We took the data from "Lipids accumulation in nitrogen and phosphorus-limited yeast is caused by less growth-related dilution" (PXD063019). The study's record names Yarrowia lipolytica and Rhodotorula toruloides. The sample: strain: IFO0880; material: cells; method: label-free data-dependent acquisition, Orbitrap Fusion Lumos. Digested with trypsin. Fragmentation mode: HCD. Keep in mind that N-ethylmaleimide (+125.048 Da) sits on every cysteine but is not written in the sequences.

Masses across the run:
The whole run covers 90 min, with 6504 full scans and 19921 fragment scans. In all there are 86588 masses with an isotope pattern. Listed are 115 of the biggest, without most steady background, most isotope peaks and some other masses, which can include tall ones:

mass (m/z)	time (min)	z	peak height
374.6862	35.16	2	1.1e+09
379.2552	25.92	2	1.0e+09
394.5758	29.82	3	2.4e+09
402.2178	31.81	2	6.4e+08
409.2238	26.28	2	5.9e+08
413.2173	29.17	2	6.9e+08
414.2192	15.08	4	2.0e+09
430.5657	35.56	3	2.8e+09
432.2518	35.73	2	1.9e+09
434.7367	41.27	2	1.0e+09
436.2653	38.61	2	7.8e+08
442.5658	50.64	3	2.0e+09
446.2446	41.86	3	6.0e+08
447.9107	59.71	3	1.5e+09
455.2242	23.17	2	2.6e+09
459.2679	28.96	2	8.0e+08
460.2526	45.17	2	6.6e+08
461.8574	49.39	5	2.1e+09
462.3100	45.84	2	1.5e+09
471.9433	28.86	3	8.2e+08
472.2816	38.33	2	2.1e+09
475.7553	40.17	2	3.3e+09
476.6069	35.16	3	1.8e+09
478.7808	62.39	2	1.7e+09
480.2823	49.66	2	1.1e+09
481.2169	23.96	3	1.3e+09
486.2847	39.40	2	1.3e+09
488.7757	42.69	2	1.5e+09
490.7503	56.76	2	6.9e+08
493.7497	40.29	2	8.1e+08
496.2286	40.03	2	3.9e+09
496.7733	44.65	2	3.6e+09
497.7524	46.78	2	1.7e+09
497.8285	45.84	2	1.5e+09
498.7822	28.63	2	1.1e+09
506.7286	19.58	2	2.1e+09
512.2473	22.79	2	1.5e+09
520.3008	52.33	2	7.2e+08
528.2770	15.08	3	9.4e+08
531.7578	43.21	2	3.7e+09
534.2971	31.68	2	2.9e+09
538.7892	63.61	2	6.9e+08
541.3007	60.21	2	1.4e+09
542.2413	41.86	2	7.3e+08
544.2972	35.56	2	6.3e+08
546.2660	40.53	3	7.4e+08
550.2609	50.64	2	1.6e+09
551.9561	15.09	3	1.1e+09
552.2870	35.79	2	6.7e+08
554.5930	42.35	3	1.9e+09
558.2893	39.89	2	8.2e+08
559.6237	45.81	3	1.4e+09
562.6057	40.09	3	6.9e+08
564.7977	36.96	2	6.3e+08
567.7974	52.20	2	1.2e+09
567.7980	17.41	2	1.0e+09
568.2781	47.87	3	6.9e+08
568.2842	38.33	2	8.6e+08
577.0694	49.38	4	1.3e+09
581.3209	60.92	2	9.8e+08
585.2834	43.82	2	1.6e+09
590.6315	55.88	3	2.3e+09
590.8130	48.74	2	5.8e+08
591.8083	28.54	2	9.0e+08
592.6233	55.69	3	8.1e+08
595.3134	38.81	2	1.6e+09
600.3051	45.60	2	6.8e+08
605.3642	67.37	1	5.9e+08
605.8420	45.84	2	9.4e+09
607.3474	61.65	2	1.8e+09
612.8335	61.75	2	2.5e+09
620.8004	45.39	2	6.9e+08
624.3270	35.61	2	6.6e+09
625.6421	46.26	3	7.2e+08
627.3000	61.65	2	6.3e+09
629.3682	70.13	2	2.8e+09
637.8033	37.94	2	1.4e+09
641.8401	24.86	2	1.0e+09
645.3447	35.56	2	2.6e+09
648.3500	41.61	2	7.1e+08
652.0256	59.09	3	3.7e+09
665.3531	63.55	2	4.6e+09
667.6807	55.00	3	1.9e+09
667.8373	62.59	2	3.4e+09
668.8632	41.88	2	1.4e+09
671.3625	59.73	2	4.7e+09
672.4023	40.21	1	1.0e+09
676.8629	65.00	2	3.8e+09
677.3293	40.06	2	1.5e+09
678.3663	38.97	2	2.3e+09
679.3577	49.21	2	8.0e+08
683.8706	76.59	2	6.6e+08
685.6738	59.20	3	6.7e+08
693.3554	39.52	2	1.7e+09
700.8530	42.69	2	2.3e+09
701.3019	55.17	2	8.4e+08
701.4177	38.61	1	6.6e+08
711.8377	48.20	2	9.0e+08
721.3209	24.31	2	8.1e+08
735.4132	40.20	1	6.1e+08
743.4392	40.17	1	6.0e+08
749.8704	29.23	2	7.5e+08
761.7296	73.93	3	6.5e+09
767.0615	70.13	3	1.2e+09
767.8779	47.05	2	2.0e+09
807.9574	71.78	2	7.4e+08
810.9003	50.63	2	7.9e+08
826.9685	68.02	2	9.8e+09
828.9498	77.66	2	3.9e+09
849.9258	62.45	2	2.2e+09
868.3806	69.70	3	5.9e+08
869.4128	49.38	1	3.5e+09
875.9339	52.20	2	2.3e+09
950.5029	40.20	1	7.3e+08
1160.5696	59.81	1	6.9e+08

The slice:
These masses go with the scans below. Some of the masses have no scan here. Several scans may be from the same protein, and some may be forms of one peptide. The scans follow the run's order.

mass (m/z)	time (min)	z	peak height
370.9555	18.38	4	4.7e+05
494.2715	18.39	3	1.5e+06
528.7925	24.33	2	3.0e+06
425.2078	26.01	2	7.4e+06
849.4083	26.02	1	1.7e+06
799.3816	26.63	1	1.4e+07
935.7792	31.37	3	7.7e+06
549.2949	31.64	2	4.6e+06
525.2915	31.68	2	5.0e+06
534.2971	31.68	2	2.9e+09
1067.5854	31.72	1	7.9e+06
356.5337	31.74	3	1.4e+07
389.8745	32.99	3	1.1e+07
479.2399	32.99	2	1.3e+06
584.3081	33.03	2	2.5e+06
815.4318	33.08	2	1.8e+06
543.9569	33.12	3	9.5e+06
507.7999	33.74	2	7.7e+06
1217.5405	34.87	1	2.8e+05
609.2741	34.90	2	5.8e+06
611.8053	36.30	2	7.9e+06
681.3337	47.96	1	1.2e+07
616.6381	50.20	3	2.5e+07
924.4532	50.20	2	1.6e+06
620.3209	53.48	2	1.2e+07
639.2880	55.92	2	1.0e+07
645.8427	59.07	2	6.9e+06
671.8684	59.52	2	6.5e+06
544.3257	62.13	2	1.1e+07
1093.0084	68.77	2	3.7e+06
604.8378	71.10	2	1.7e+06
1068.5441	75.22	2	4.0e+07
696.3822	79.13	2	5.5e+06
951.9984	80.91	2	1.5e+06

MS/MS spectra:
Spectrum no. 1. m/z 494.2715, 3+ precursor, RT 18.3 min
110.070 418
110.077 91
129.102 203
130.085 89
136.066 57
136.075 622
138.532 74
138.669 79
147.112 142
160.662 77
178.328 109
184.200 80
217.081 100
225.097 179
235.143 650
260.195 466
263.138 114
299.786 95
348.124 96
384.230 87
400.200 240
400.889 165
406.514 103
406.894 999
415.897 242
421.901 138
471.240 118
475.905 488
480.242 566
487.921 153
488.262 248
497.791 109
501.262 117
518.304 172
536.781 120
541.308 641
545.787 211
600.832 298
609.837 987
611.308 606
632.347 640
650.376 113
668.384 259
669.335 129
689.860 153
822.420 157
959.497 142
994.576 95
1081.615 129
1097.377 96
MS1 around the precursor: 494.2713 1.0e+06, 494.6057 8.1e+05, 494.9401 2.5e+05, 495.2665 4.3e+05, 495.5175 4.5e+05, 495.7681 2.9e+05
Fragment annotation: 110.070: H immonium, 129.102: y1-H2O, 130.085: y1-NH3, 136.075: Y immonium, 147.112: y1, 225.097: internal HS, 235.143: a2, 260.195: y2, 263.138: b2, 384.230: y6 2+, 400.200: b3, 406.894: y11 3+, 488.262: precursor-H2O 3+, 497.791: y9 2+, 541.308: y10 2+, 600.832: y11-H2O 2+, 609.837: y11 2+, 611.308: b11 2+, 650.376: y5-H2O, 668.384: y5, 994.576: y9, 1081.615: y10
What it could be:
* YVHSAGVVHRDLK, confident

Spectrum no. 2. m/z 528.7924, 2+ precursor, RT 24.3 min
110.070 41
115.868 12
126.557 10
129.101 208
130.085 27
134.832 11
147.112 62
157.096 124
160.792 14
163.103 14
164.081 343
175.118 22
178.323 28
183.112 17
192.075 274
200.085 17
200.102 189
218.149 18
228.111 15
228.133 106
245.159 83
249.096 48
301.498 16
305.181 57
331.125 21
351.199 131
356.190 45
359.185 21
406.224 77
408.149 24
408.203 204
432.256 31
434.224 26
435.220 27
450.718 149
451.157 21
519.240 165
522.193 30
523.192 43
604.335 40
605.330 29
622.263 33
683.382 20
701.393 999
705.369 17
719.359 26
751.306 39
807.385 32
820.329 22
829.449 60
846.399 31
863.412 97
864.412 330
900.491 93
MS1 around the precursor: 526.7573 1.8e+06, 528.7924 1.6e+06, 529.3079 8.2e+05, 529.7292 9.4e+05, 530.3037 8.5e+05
Fragment annotation: 129.101: a2, 157.096: b2, 175.118: y1, 200.102: internal AQ, 228.133: b3, 351.199: y7 2+, 356.190: b4, 406.224: y8-H2O 2+, 432.256: y4, 604.335: y6, 683.382: y7-H2O, 701.393: y7, 829.449: y8, 900.491: y9
What it could be:
* GVAQPTATGVR, confident

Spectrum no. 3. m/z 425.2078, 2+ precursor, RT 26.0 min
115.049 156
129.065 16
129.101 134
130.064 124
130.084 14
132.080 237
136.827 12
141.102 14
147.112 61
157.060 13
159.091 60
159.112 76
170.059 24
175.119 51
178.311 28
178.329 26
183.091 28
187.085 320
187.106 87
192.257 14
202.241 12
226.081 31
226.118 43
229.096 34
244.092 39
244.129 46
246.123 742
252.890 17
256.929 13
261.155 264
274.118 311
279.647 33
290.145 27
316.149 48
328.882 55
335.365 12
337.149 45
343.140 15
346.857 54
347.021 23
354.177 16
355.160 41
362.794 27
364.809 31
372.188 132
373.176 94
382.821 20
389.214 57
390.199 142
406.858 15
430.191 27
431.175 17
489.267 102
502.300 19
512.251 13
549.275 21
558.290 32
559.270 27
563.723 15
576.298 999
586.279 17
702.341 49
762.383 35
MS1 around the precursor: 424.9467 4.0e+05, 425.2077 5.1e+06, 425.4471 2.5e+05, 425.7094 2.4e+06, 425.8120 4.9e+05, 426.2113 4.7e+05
Fragment annotation: 129.101: y1-H2O, 130.084: y1-NH3, 147.112: y1, 159.091: W immonium, 159.112: internal SV-CO, 187.106: internal SV, 226.081: internal EN-H2O, 244.092: internal EN, 244.129: y2-NH3, 246.123: a2, 261.155: y2, 274.118: b2, 279.647: y5-H2O 2+, 316.149: internal SVE, 343.140: b3-H2O, 372.188: y3-H2O, 373.176: y3-NH3, 390.199: y3, 430.191: internal SVEN, 489.267: y4, 558.290: y5-H2O, 559.270: y5-NH3, 576.298: y5, 762.383: y6
What it could be:
* SWSVENK, confident

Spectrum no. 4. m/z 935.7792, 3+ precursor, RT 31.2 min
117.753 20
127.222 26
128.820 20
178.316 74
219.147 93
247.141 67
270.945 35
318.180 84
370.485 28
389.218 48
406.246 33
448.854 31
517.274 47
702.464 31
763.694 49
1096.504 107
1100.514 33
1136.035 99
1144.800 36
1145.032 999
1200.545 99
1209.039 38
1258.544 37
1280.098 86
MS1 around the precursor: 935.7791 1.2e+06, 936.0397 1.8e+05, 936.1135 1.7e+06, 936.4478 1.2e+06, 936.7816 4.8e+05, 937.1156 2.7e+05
Fragment annotation: 219.147: a2, 247.141: b2, 318.180: b3, 389.218: b4, 517.274: b5, 1096.504: y24 2+, 1100.514: y12, 1136.035: y25-H2O 2+, 1145.032: y25 2+, 1200.545: y26-NH3 2+, 1280.098: y28 2+
What it could be:
* FVAAQPPASASHSPAQSASSSSSATASSTK, tentative

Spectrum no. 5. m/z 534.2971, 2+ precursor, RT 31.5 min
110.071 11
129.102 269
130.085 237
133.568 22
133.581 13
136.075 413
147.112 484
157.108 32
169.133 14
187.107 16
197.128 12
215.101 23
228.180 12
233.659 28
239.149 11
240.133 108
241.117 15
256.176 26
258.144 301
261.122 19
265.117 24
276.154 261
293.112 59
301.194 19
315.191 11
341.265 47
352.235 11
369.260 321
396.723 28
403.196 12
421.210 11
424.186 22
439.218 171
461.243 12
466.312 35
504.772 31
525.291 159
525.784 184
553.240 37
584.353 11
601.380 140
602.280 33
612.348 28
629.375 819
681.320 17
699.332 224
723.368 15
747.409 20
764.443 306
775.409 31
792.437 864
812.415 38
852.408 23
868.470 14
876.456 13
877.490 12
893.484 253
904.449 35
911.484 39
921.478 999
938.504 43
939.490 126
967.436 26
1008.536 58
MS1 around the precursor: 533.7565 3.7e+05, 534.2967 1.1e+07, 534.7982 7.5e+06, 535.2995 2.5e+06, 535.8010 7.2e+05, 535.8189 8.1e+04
Fragment annotation: 129.102: y1-H2O, 130.085: y1-NH3, 136.075: Y immonium, 147.112: y1, 228.180: a2, 233.659: b4 2+, 239.149: b2-NH3, 256.176: b2, 258.144: y2-H2O, 261.122: internal PY, 265.117: internal YE-CO, 276.154: y2, 293.112: internal YE, 315.191: b5 2+, 341.265: a3, 352.235: b3-NH3, 369.260: b3, 396.723: b6 2+, 421.210: y3-H2O, 424.186: internal PYY, 439.218: y3, 461.243: b7 2+, 466.312: b4, 525.291: precursor-H2O 2+, 525.784: precursor-NH3 2+, 601.380: a5, 602.280: y4, 612.348: b5-NH3, 629.375: b5, 681.320: y5-H2O, 699.332: y5, 764.443: a6, 775.409: b6-NH3, 792.437: b6, 812.415: y6, 893.484: a7, 904.449: b7-NH3, 911.484: y7, 921.478: b7
What it could be:
* RVLPYYEK, confident

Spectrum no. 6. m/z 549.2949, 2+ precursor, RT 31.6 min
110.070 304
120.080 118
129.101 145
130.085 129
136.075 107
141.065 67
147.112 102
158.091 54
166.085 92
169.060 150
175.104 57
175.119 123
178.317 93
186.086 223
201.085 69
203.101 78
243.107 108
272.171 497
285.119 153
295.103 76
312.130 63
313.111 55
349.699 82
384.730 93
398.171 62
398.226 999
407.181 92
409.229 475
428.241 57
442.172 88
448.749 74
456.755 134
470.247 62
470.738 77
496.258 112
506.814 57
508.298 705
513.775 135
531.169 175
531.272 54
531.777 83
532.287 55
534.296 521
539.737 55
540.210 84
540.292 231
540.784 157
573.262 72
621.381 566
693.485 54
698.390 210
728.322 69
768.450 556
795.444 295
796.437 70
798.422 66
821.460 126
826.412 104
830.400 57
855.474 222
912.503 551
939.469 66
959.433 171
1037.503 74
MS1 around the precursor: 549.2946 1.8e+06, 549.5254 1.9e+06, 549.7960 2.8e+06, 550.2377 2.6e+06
Fragment annotation: 110.070: H immonium, 120.080: F immonium, 158.091: a2, 169.060: b2-NH3, 175.119: y1, 186.086: b2, 243.107: b3, 272.171: y2, 312.130: b4-H2O, 313.111: b4-NH3, 384.730: y6 2+, 409.229: y3, 428.241: y7 2+, 456.755: y8 2+, 508.298: y4, 513.775: y9 2+, 540.292: precursor-H2O 2+, 540.784: precursor-NH3 2+, 573.262: b6-NH3, 621.381: y5, 768.450: y6, 798.422: a8, 826.412: b8, 855.474: y7, 912.503: y8
What it could be:
* ANGSFIVHPR, confident

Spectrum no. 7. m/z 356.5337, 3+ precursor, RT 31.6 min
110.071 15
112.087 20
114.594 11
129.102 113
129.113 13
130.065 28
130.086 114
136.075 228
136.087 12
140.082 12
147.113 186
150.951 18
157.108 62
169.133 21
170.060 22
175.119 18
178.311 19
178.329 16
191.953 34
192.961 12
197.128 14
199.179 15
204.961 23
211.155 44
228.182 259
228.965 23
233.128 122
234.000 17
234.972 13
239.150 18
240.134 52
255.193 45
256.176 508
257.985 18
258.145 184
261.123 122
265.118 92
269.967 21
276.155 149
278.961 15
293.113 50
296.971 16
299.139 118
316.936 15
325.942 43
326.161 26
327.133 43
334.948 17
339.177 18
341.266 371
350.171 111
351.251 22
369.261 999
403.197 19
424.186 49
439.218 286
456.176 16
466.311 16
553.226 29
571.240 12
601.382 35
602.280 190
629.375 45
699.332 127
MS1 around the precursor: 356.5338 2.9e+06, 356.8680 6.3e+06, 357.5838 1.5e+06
The same neutral mass as scan 5, at another charge and at about the same time. The peaks in common include that scan's b3, b4, b5, y1, y2, y3, y4 and y5.
Fragment annotation: 112.087: R-NH3 immonium, 129.102: y1-H2O, 129.113: a1, 130.086: y1-NH3, 136.075: Y immonium, 147.113: y1, 228.182: a2, 233.128: internal PY-CO, 239.150: b2-NH3, 256.176: b2, 258.145: y2-H2O, 261.123: internal PY, 265.118: internal YE-CO, 276.155: y2, 293.113: internal YE, 299.139: internal YY-CO, 327.133: internal YY, 341.266: a3, 350.171: y5 2+, 351.251: b3-H2O, 369.261: b3, 424.186: internal PYY, 439.218: y3, 456.176: internal YYE, 466.311: b4, 553.226: internal PYYE, 601.382: a5, 602.280: y4, 629.375: b5, 699.332: y5
What it could be:
* RVLPYYEK, confident

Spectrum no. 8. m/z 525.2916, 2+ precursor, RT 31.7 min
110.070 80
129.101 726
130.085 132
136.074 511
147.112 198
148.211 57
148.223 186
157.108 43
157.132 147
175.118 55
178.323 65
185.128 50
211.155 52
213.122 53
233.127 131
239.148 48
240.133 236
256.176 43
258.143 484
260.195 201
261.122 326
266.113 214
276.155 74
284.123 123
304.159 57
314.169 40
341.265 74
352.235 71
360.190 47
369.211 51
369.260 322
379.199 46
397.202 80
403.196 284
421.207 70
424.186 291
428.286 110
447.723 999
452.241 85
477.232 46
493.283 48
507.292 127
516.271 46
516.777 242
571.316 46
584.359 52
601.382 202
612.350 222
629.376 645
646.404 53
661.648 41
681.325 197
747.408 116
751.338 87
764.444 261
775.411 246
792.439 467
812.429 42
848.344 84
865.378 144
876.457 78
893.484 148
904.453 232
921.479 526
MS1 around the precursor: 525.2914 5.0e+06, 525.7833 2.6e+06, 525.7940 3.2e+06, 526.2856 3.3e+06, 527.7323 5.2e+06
Relative to scan 7, this peptide measures about 18.01 Da lighter. The peaks in common include scan 7's b2, b3, b5 and y1. Shifted by that mass: that scan's y2 to 258.143, y3 to 421.207, y5 to 681.325.
Fragment annotation: 129.101: y1-H2O, 130.085: y1-NH3, 136.074: Y immonium, 147.112: y1, 233.127: internal PY-CO, 239.148: b2-NH3, 240.133: y2-H2O, 256.176: b2, 258.143: y2, 261.122: internal PY, 284.123: y4-NH3 2+, 341.265: a3, 352.235: b3-NH3, 369.260: b3, 403.196: y3-H2O, 421.207: y3, 424.186: internal PYY, 452.241: b7 2+, 516.777: precursor-NH3 2+, 601.382: a5, 612.350: b5-NH3, 629.376: b5, 681.325: y5, 764.444: a6, 775.411: b6-NH3, 792.439: b6, 876.457: y7-NH3, 893.484: y7
What it could be:
* RVLPYYE(-18.01)K, leaning

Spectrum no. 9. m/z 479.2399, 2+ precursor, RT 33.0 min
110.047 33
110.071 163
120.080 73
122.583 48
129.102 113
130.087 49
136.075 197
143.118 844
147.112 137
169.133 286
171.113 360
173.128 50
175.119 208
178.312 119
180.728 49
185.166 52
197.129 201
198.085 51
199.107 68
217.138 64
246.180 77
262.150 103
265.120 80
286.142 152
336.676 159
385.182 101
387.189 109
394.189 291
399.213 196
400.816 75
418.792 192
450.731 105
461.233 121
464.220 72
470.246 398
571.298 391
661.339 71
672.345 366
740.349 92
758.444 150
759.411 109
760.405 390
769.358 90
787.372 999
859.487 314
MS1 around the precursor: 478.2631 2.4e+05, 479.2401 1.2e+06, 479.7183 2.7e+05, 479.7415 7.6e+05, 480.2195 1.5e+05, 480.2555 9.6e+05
Fragment annotation: 110.071: H immonium, 143.118: a2, 171.113: b2, 175.119: y1, 262.150: y2, 286.142: b3, 336.676: y6 2+, 385.182: y7-H2O 2+, 387.189: b4, 394.189: y7 2+, 399.213: y3, 450.731: y8 2+, 470.246: y4, 571.298: y5, 672.345: y6, 769.358: y7-H2O, 787.372: y7
What it could be:
* GLDTTAHSR, confident

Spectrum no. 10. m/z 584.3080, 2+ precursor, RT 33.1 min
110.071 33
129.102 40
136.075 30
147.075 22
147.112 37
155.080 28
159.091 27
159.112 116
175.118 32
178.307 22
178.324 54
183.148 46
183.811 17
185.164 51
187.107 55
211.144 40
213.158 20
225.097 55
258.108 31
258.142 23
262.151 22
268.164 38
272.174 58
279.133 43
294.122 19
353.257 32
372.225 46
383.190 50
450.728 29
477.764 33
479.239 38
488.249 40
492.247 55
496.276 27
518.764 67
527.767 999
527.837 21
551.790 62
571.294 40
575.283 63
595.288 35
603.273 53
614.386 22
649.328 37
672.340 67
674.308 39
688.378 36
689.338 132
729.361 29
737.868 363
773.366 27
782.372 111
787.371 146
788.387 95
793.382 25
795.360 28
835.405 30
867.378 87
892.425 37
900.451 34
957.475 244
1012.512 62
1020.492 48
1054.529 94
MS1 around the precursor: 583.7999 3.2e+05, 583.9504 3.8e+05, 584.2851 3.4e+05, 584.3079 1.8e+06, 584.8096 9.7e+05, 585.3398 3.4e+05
Compared with scan 9, this peptide measures about 210.14 Da heavier. Recurring here: that scan's y1, y2, y5, y6, y7 and y8 2+. Moved by the same mass: that scan's b3 to 496.276 (b5 here).
Fragment annotation: 110.071: H immonium, 155.080: internal PG, 175.118: y1, 183.148: a2, 211.144: b2, 225.097: internal HS, 262.151: y2, 268.164: b3, 383.190: internal PGLD, 450.728: y8 2+, 479.239: y9 2+, 488.249: b10-H2O 2+, 496.276: b5, 518.764: y10-H2O 2+, 527.767: y10 2+, 571.294: y5, 672.340: y6, 787.371: y7, 900.451: y8, 957.475: y9, 1054.529: y10
What it could be:
* IPGLDTTAHSR, confident

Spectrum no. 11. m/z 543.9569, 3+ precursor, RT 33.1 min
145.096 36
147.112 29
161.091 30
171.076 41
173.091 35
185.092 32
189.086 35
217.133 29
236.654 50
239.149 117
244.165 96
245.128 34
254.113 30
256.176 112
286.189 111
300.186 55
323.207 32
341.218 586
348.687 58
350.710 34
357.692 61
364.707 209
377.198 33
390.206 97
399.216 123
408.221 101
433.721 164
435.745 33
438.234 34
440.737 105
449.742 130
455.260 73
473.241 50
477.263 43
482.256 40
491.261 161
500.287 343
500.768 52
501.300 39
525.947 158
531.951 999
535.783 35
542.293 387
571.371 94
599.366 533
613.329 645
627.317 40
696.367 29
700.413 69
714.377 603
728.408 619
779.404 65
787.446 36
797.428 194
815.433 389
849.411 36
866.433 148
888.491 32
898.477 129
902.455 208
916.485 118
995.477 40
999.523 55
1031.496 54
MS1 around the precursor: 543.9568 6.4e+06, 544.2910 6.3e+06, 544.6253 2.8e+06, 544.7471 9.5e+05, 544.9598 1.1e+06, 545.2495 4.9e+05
Fragment annotation: 145.096: internal TA-CO, 147.112: y1, 161.091: internal ST-CO, 171.076: internal ST-H2O, 173.091: internal TA, 189.086: internal ST, 217.133: internal PF-CO, 239.149: b2-NH3, 244.165: y2, 245.128: internal PF, 256.176: b2, 300.186: b5 2+, 323.207: y3-H2O, 341.218: y3, 348.687: y7-H2O 2+, 357.692: y7 2+, 364.707: b6 2+, 399.216: b7-H2O 2+, 408.221: b7 2+, 438.234: y4-NH3, 449.742: b8-H2O 2+, 455.260: y4, 473.241: internal PFVE, 535.783: b10-H2O 2+, 542.293: y5, 571.371: a5, 599.366: b5, 613.329: y6, 696.367: y7-H2O, 700.413: a6, 714.377: y7, 728.408: b6, 787.446: a7, 797.428: b7-H2O, 815.433: b7, 888.491: a8, 898.477: b8-H2O, 902.455: y9, 916.485: b8, 999.523: b9-H2O, 1031.496: y10
What it could be:
* VRPFVESTTASNPPK, confident

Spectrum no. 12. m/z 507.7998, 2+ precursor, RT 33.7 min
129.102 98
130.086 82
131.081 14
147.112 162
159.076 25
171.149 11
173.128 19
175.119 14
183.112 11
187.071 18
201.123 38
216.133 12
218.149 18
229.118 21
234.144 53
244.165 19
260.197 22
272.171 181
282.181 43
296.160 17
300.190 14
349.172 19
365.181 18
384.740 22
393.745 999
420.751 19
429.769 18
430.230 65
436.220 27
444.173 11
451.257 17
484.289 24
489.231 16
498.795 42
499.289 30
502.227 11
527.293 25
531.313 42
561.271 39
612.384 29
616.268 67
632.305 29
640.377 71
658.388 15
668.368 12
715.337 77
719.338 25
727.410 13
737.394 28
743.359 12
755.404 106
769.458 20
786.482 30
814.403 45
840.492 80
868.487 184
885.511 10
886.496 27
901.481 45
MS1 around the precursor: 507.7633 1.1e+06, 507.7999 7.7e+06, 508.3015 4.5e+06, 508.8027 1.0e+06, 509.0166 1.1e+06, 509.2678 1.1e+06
Fragment annotation: 129.102: y1-H2O, 130.086: y1-NH3, 147.112: y1, 201.123: a2, 229.118: b2, 260.197: y2, 300.190: a3, 384.740: y7-H2O 2+, 393.745: y7 2+, 451.257: y8 2+, 484.289: b4, 498.795: precursor-H2O 2+, 499.289: precursor-NH3 2+, 531.313: y5, 640.377: a6, 668.368: b6, 727.410: a7, 737.394: b7-H2O, 755.404: b7, 769.458: y7-NH3, 786.482: y7, 840.492: a8, 868.487: b8
What it could be:
* LDVRPSSLK, fairly confident
Probable second peptide in the scan: LSVVNDDPR/2 at m/z 507.76, with 175.119: y1, 272.171: y2, 502.227: y4, 616.268: y5, 715.337: y6, 743.359: b7, 814.403: y7

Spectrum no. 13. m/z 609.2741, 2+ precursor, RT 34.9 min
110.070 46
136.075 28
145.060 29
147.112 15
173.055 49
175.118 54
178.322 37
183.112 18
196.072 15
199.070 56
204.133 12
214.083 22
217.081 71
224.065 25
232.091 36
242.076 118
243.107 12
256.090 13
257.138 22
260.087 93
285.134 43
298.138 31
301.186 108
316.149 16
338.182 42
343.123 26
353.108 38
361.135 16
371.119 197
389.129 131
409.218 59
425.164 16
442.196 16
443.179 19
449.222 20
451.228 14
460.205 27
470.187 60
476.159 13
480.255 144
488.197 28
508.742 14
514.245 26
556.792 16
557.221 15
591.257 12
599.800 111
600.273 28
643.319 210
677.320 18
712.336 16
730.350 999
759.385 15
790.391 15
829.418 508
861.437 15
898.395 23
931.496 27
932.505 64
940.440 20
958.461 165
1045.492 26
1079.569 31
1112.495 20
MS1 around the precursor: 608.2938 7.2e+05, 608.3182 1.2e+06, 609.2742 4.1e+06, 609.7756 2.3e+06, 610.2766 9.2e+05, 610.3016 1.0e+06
Fragment annotation: 136.075: Y immonium, 145.060: a2, 173.055: b2, 175.118: y1, 199.070: internal SE-H2O, 217.081: internal SE, 232.091: a3, 242.076: b3-H2O, 260.087: b3, 298.138: internal SEV-H2O, 316.149: internal SEV, 338.182: y2, 361.135: a4, 371.119: b4-H2O, 389.129: b4, 409.218: y3, 460.205: a5, 470.187: b5-H2O, 480.255: y4, 488.197: b5, 514.245: y9-H2O 2+, 557.221: b6-H2O, 600.273: precursor-H2O 2+, 643.319: y5, 712.336: y6-H2O, 730.350: y6, 829.418: y7, 958.461: y8, 1045.492: y9
What it could be:
* DGSEVSYAAYR, confident

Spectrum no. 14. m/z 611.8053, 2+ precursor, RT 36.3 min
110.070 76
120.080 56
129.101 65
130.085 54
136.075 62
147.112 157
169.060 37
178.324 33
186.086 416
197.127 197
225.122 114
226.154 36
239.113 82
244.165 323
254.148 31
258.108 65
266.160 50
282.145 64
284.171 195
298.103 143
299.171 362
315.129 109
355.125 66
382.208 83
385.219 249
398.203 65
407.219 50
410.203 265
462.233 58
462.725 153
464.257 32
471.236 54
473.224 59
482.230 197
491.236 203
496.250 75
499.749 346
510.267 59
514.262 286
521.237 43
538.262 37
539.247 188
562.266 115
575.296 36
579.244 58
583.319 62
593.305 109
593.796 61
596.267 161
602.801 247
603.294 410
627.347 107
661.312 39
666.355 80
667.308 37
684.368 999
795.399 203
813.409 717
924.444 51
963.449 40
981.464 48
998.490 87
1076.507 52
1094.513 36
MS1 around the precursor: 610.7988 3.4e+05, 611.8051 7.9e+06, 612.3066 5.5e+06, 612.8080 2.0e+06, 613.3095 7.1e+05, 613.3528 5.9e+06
Fragment annotation: 110.070: H immonium, 129.101: y1-H2O, 130.085: y1-NH3, 147.112: y1, 186.086: internal GQ, 197.127: a2, 225.122: b2, 239.113: internal TH, 254.148: a3, 258.108: internal QE, 266.160: y2-H2O, 282.145: b3, 284.171: y2, 299.171: internal IGQ, 315.129: internal GQE, 382.208: a4, 385.219: y3, 398.203: y7-H2O 2+, 410.203: b4, 462.233: y8-H2O 2+, 462.725: y8-NH3 2+, 471.236: y8 2+, 491.236: y9-NH3 2+, 496.250: y4-H2O, 499.749: y9 2+, 514.262: y4, 521.237: b5-H2O, 539.247: b5, 579.244: b6-NH3, 596.267: b6, 602.801: precursor-H2O 2+, 603.294: precursor-NH3 2+, 627.347: y5, 666.355: y6-H2O, 684.368: y6, 795.399: y7-H2O, 813.409: y7, 924.444: y8-NH3, 981.464: y9-NH3, 998.490: y9, 1076.507: b10
What it could be:
* (-18.01)-EIGQEGLETHK, leaning

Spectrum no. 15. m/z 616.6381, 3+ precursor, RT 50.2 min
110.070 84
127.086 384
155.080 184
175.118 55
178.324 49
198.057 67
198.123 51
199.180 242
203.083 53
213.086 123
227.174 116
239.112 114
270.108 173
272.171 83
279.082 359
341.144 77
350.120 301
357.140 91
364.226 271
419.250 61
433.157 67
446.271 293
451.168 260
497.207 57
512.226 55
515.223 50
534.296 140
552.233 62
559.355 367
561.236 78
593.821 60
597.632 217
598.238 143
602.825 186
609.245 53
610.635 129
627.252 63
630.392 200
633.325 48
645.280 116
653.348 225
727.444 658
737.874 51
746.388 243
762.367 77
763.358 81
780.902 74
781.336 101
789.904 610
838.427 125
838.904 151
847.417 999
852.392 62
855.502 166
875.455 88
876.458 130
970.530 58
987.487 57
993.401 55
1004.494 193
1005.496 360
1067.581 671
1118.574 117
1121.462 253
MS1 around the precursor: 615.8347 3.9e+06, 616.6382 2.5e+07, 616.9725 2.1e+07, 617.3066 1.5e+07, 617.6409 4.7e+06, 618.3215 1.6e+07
Fragment annotation: 110.070: H immonium, 127.086: a2, 155.080: b2, 175.118: y1, 213.086: internal PD, 239.112: internal TH, 270.108: b3, 341.144: internal PDQ, 357.140: b4, 364.226: y7 2+, 419.250: y8-H2O 2+, 446.271: y4, 497.207: b9 2+, 512.226: internal SWTH, 534.296: y10 2+, 552.233: b10-H2O 2+, 559.355: y5, 561.236: b10 2+, 593.821: y11-H2O 2+, 597.632: y16 3+, 602.825: y11 2+, 610.635: precursor-H2O 3+, 630.392: y6, 645.280: b12 2+, 653.348: y12 2+, 727.444: y7, 737.874: y13-NH3 2+, 746.388: y13 2+, 780.902: y14-H2O 2+, 789.904: y14 2+, 838.904: y15-NH3 2+, 847.417: y15 2+, 855.502: y8, 970.530: y9, 993.401: b9, 1067.581: y10, 1121.462: b10
What it could be:
* GPDSWTHPDQPALTVAR, confident

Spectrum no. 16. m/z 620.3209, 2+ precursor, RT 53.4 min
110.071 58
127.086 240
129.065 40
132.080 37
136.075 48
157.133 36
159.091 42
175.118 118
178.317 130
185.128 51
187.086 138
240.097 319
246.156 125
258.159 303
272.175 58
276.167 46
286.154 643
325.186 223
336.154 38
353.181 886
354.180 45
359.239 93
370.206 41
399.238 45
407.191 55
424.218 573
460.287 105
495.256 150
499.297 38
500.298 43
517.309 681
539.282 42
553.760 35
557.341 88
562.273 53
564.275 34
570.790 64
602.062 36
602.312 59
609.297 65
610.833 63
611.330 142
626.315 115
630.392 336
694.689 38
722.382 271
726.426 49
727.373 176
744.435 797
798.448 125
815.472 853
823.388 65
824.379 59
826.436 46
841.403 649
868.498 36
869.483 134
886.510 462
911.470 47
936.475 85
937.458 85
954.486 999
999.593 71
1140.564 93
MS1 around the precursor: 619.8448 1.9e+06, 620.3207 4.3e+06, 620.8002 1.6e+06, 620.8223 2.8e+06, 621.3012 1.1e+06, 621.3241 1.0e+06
Fragment annotation: 159.091: W immonium, 258.159: a2, 286.154: b2, 336.154: internal TFS, 399.238: b3, 539.282: y5, 562.273: y10-NH3 2+, 570.790: y10 2+, 626.315: y6, 823.388: y8-H2O, 824.379: y8-NH3, 841.403: y8, 936.475: y9-H2O, 937.458: y9-NH3, 954.486: y9, 1140.564: y10
What it could be:
* VWINTSGTFSK, confident

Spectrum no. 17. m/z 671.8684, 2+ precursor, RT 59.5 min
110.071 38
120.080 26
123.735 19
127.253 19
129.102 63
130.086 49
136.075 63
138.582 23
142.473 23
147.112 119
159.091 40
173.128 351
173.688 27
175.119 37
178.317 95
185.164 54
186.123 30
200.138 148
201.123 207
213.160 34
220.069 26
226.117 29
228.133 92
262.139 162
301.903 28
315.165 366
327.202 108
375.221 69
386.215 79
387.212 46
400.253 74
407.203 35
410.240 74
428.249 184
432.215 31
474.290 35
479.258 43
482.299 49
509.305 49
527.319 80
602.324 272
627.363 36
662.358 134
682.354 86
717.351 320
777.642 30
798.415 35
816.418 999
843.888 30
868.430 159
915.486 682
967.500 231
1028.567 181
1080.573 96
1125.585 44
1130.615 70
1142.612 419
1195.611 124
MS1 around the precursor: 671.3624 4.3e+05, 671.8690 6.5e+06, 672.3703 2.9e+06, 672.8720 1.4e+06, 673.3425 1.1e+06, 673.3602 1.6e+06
Fragment annotation: 173.128: a2, 175.119: y1, 185.164: internal LV-CO, 200.138: internal NL-CO, 201.123: b2, 213.160: internal LV, 228.133: internal NL, 315.165: b3, 327.202: internal VNL, 400.253: a4, 410.240: b4-H2O, 428.249: b4, 432.215: y3, 509.305: b5-H2O, 527.319: b5, 602.324: y5, 717.351: y6, 798.415: y7-H2O, 816.418: y7, 915.486: y8, 1028.567: y9, 1125.585: y10-NH3, 1142.612: y10
What it could be:
* TVNLVVDGLQER, confident

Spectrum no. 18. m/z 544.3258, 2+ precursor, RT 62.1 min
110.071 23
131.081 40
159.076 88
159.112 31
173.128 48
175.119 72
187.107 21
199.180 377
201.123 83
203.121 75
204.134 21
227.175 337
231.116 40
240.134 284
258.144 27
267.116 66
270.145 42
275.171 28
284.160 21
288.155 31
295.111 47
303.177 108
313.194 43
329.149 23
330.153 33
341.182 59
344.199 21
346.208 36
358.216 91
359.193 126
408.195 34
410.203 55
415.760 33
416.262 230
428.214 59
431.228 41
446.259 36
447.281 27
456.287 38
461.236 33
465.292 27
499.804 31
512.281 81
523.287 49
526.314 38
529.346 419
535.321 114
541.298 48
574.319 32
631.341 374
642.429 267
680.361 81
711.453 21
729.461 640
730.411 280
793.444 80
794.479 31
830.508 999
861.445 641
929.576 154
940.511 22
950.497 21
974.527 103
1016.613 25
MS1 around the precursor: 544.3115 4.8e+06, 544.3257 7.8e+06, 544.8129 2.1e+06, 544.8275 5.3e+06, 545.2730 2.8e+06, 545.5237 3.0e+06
Fragment annotation: 131.081: a2, 159.076: b2, 159.112: internal SV-CO, 173.128: internal VT-CO, 175.119: y1, 187.107: internal SV, 199.180: internal IL-CO, 201.123: internal VT, 227.175: internal IL, 240.134: b3-H2O, 258.144: b3, 270.145: internal SVT-H2O, 288.155: internal SVT, 303.177: y2, 341.182: b4-H2O, 359.193: b4, 415.760: y7 2+, 416.262: y3, 428.214: b5-H2O, 456.287: y8-H2O 2+, 465.292: y8 2+, 499.804: y9-H2O 2+, 529.346: y4, 535.321: precursor-H2O 2+, 541.298: b6-H2O, 642.429: y5, 711.453: y6-H2O, 729.461: y6, 830.508: y7, 929.576: y8, 1016.613: y9
What it could be:
* ASVTSILLQR, confident

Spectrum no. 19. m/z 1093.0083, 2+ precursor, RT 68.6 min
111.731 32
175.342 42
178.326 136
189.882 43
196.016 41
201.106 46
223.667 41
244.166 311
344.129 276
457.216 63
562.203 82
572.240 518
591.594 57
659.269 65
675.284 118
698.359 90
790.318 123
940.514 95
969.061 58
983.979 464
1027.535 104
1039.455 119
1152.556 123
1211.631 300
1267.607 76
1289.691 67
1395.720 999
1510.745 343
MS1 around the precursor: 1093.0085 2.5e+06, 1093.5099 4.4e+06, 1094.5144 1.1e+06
Fragment annotation: 244.166: y2, 344.129: internal PMD, 457.216: internal PMDI, 562.203: b5, 572.240: internal PMDID, 675.284: b6, 698.359: y14 2+, 790.318: b7, 940.514: y9, 983.979: y19 2+, 1211.631: y12, 1395.720: y14, 1510.745: y15
What it could be:
* MSPMDIDPSPSSPNSGIDIPK, fairly confident

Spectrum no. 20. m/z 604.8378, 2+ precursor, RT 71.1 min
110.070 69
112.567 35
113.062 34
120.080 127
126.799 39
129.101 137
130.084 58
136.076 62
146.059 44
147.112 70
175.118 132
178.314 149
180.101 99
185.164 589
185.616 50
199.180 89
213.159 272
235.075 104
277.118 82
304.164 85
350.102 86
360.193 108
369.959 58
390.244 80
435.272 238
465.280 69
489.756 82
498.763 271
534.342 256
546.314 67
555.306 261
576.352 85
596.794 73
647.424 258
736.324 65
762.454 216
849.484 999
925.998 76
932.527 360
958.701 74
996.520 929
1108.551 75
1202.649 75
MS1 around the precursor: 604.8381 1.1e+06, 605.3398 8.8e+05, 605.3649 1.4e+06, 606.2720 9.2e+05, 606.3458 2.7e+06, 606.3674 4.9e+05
Fragment annotation: 120.080: F immonium, 175.118: y1, 185.164: a2, 213.159: b2, 235.075: internal M(+15.99)S, 350.102: internal M(+15.99)SD, 360.193: b3, 435.272: y3, 489.756: y8-H2O 2+, 498.763: y8 2+, 534.342: y4, 555.306: y9 2+, 647.424: y5, 762.454: y6, 849.484: y7, 932.527: y8-CH4SO, 996.520: y8
What it could be:
* VLM(+15.99)SDIVFLR, confident

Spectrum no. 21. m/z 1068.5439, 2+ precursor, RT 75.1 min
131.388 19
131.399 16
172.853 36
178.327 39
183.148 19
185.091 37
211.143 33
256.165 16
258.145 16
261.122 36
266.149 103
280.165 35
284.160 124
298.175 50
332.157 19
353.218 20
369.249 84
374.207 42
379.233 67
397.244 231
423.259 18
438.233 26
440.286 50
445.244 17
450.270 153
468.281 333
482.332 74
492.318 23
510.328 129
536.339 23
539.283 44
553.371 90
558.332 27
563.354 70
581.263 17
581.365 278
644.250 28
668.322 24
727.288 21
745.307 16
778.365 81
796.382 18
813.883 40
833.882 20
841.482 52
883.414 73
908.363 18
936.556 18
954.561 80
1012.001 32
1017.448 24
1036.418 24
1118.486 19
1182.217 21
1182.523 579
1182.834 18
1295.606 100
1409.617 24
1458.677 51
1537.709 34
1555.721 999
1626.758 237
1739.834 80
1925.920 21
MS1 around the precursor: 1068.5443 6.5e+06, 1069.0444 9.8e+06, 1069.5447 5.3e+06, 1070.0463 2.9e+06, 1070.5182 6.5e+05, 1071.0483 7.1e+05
Fragment annotation: 183.148: a2, 185.091: internal PS, 211.143: b2, 258.145: y2-NH3, 261.122: internal PY, 266.149: internal PSV-H2O, 280.165: b3-H2O, 284.160: internal PSV, 298.175: b3, 332.157: internal APY, 369.249: a4, 374.207: internal PYL, 379.233: b4-H2O, 397.244: b4, 438.233: y3, 445.244: internal LAPY, 468.281: internal PSVLA, 482.332: a5, 492.318: b5-H2O, 510.328: b5, 539.283: y4, 553.371: a6, 563.354: b6-H2O, 581.365: b6, 644.250: internal PSDSQE, 668.322: y5, 778.365: y13 2+, 796.382: y6, 813.883: y14 2+, 841.482: b8, 883.414: y7, 936.556: b9-H2O, 954.561: b9, 1012.001: y18 2+, 1182.523: y10, 1295.606: y11, 1458.677: y12, 1537.709: y13-H2O, 1555.721: y13, 1626.758: y14, 1739.834: y15
What it could be:
* IPSVLAPYLPSDSQETYQK, confident

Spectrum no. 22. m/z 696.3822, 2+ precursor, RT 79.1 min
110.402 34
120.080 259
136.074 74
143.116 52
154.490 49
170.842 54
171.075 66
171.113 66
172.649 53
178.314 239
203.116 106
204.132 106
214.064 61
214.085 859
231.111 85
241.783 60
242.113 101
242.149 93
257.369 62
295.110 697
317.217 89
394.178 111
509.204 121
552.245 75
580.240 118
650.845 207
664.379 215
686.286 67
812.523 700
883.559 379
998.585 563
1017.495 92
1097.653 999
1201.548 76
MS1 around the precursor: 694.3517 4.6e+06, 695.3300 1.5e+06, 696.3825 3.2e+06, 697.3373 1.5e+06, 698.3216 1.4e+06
Fragment annotation: 120.080: F immonium, 143.116: internal IG-CO, 171.113: internal IG, 204.132: y2, 231.111: b2-CH4SO, 295.110: b2, 317.217: y3, 394.178: b3, 509.204: b4, 552.245: a5, 580.240: b5, 664.379: precursor-CH4SO 2+, 812.523: y8, 883.559: y9, 998.585: y10, 1097.653: y11
What it could be:
* FM(+15.99)VDAPALTIIGK, confident

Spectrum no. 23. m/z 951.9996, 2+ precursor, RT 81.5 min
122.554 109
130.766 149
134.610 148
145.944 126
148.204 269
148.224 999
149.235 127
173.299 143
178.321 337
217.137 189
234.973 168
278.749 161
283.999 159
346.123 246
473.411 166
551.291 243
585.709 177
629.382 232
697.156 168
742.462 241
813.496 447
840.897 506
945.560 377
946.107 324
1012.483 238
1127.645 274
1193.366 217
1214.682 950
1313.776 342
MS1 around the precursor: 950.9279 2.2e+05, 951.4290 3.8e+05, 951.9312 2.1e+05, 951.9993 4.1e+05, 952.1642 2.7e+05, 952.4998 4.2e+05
Fragment annotation: 217.137: a2, 629.382: y5, 742.462: y6, 813.496: y7, 1127.645: y10, 1214.682: y11, 1313.776: y12
What it could be:
* MISEEVSTNVALNLLNR, fairly confident

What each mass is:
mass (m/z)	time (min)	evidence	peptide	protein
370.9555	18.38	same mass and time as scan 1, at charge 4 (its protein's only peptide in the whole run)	YVHSAGVVHRDLK	Mitogen-activated protein kinase (A0A061BG05) (rests on one peptide)
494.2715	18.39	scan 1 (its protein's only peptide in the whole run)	YVHSAGVVHRDLK	Mitogen-activated protein kinase (A0A061BG05) (rests on one peptide)
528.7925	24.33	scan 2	GVAQPTATGVR	BY PROTMAP: gi|472580415|gb|EMS18219.1| metal ion binding protein [Rhodosporidium toruloides NP11] gi|647403677|emb|CDR49761.1| RHTO0S32e00298g1_1 [Rhodosporidium toruloides] (A0A0K3CRK6)
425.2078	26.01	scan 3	SWSVENK	Autophagy-related protein 18 (A0A511KI58)
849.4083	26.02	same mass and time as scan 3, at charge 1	SWSVENK	Autophagy-related protein 18 (A0A511KI58)
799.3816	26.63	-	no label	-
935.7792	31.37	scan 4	FVAAQPPASASHSPAQSASSSSSATASSTK (uncertain)	BY PROTMAP: gi|472580415|gb|EMS18219.1| metal ion binding protein [Rhodosporidium toruloides NP11] gi|647403677|emb|CDR49761.1| RHTO0S32e00298g1_1 [Rhodosporidium toruloides] (A0A0K3CRK6), if the peptide is right
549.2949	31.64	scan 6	ANGSFIVHPR	Proteophosphoglycan ppg4 (A0A2S9ZY70)
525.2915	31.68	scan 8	RVLPYYE(-18.01)K (uncertain)	Phosphoglycerate mutase (A0A0K3CRQ8), if the peptide is right
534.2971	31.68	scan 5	RVLPYYEK	Phosphoglycerate mutase (A0A0K3CRQ8)
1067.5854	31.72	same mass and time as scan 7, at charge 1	RVLPYYEK	Phosphoglycerate mutase (A0A0K3CRQ8)
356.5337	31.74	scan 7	RVLPYYEK	Phosphoglycerate mutase (A0A0K3CRQ8)
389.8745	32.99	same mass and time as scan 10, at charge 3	IPGLDTTAHSR	PITH domain-domain containing protein (A0A0K3C8C3)
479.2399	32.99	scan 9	GLDTTAHSR	PITH domain-domain containing protein (A0A0K3C8C3)
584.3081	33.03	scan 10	IPGLDTTAHSR	PITH domain-domain containing protein (A0A0K3C8C3)
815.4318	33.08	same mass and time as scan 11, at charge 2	VRPFVESTTASNPPK	BY PROTMAP: gi|472587165|gb|EMS24664.1| zinc metalloprotease [Rhodosporidium toruloides NP11] gi|647394648|emb|CDR35881.1| RHTO0S01e09296g1_1 [Rhodosporidium toruloides] (A0A0K3CA83)
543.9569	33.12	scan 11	VRPFVESTTASNPPK	BY PROTMAP: gi|472587165|gb|EMS24664.1| zinc metalloprotease [Rhodosporidium toruloides NP11] gi|647394648|emb|CDR35881.1| RHTO0S01e09296g1_1 [Rhodosporidium toruloides] (A0A0K3CA83)
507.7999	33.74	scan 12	LDVRPSSLK	Autophagy-related protein 18 (A0A511KI58)
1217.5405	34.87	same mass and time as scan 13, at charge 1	DGSEVSYAAYR	BY PROTMAP: gi|472587165|gb|EMS24664.1| zinc metalloprotease [Rhodosporidium toruloides NP11] gi|647394648|emb|CDR35881.1| RHTO0S01e09296g1_1 [Rhodosporidium toruloides] (A0A0K3CA83)
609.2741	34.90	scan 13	DGSEVSYAAYR	BY PROTMAP: gi|472587165|gb|EMS24664.1| zinc metalloprotease [Rhodosporidium toruloides NP11] gi|647394648|emb|CDR35881.1| RHTO0S01e09296g1_1 [Rhodosporidium toruloides] (A0A0K3CA83)
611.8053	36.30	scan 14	(-18.01)-EIGQEGLETHK (uncertain)	Phosphoglycerate mutase (A0A0K3CRQ8), if the peptide is right
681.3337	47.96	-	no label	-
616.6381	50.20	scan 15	GPDSWTHPDQPALTVAR	BY PROTMAP: gi|472587165|gb|EMS24664.1| zinc metalloprotease [Rhodosporidium toruloides NP11] gi|647394648|emb|CDR35881.1| RHTO0S01e09296g1_1 [Rhodosporidium toruloides] (A0A0K3CA83)
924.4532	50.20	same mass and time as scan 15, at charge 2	GPDSWTHPDQPALTVAR	BY PROTMAP: gi|472587165|gb|EMS24664.1| zinc metalloprotease [Rhodosporidium toruloides NP11] gi|647394648|emb|CDR35881.1| RHTO0S01e09296g1_1 [Rhodosporidium toruloides] (A0A0K3CA83)
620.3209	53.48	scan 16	VWINTSGTFSK	TIF32
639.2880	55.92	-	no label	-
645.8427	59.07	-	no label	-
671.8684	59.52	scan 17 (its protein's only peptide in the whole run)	TVNLVVDGLQER	BY PROTMAP: gi|647394599|emb|CDR35830.1| RHTO0S01e08042g1_1 [Rhodosporidium toruloides] (A0A0K3CKV0) (rests on one peptide)
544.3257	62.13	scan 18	ASVTSILLQR	Autophagy-related protein 18 (A0A511KI58)
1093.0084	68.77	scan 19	MSPMDIDPSPSSPNSGIDIPK	BY PROTMAP: gi|472587165|gb|EMS24664.1| zinc metalloprotease [Rhodosporidium toruloides NP11] gi|647394648|emb|CDR35881.1| RHTO0S01e09296g1_1 [Rhodosporidium toruloides] (A0A0K3CA83)
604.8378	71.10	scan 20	VLM(+15.99)SDIVFLR	TIF32
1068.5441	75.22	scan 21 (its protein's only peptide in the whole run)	IPSVLAPYLPSDSQETYQK	Ste24 endopeptidase (A0A0K3CLG8) (rests on one peptide)
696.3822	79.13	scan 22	FM(+15.99)VDAPALTIIGK	BY PROTMAP: gi|472587165|gb|EMS24664.1| zinc metalloprotease [Rhodosporidium toruloides NP11] gi|647394648|emb|CDR35881.1| RHTO0S01e09296g1_1 [Rhodosporidium toruloides] (A0A0K3CA83)
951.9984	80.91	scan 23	MISEEVSTNVALNLLNR	BY PROTMAP: gi|472587165|gb|EMS24664.1| zinc metalloprotease [Rhodosporidium toruloides NP11] gi|647394648|emb|CDR35881.1| RHTO0S01e09296g1_1 [Rhodosporidium toruloides] (A0A0K3CA83)

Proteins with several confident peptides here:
- Scans 3, 12 and 18: 3 peptides of Autophagy-related protein 18 (Rt10032_c09g4064, A0A511KI58). These scans cover residues 935-943, 975-981 and 1083-1092 of its 1447 residues.
- Scans 9 and 10: 2 peptides of PITH domain-domain containing protein (FGENESH: predicted gene_2.143, A0A0K3C8C3). These scans cover residues 191-201 of its 203 residues.
- Scans 11, 13, 15, 19, 22 and 23: 6 peptides of BY PROTMAP: gi|472587165|gb|EMS24664.1| zinc metalloprotease [Rhodosporidium toruloides NP11] gi|647394648|emb|CDR35881.1| RHTO0S01e09296g1_1 [Rhodosporidium toruloides] (FGENESH: predicted gene_2.470, A0A0K3CA83). These scans cover residues 1-21, 275-289, 474-486, 718-728, 730-746 and 854-870 of its 1066 residues.
- Scans 16 and 20: 2 peptides of Eukaryotic translation initiation factor 3 subunit A (TIF32, A0A511K8Y7). These scans cover residues 1332-1342 and 1971-1980 of its 2161 residues.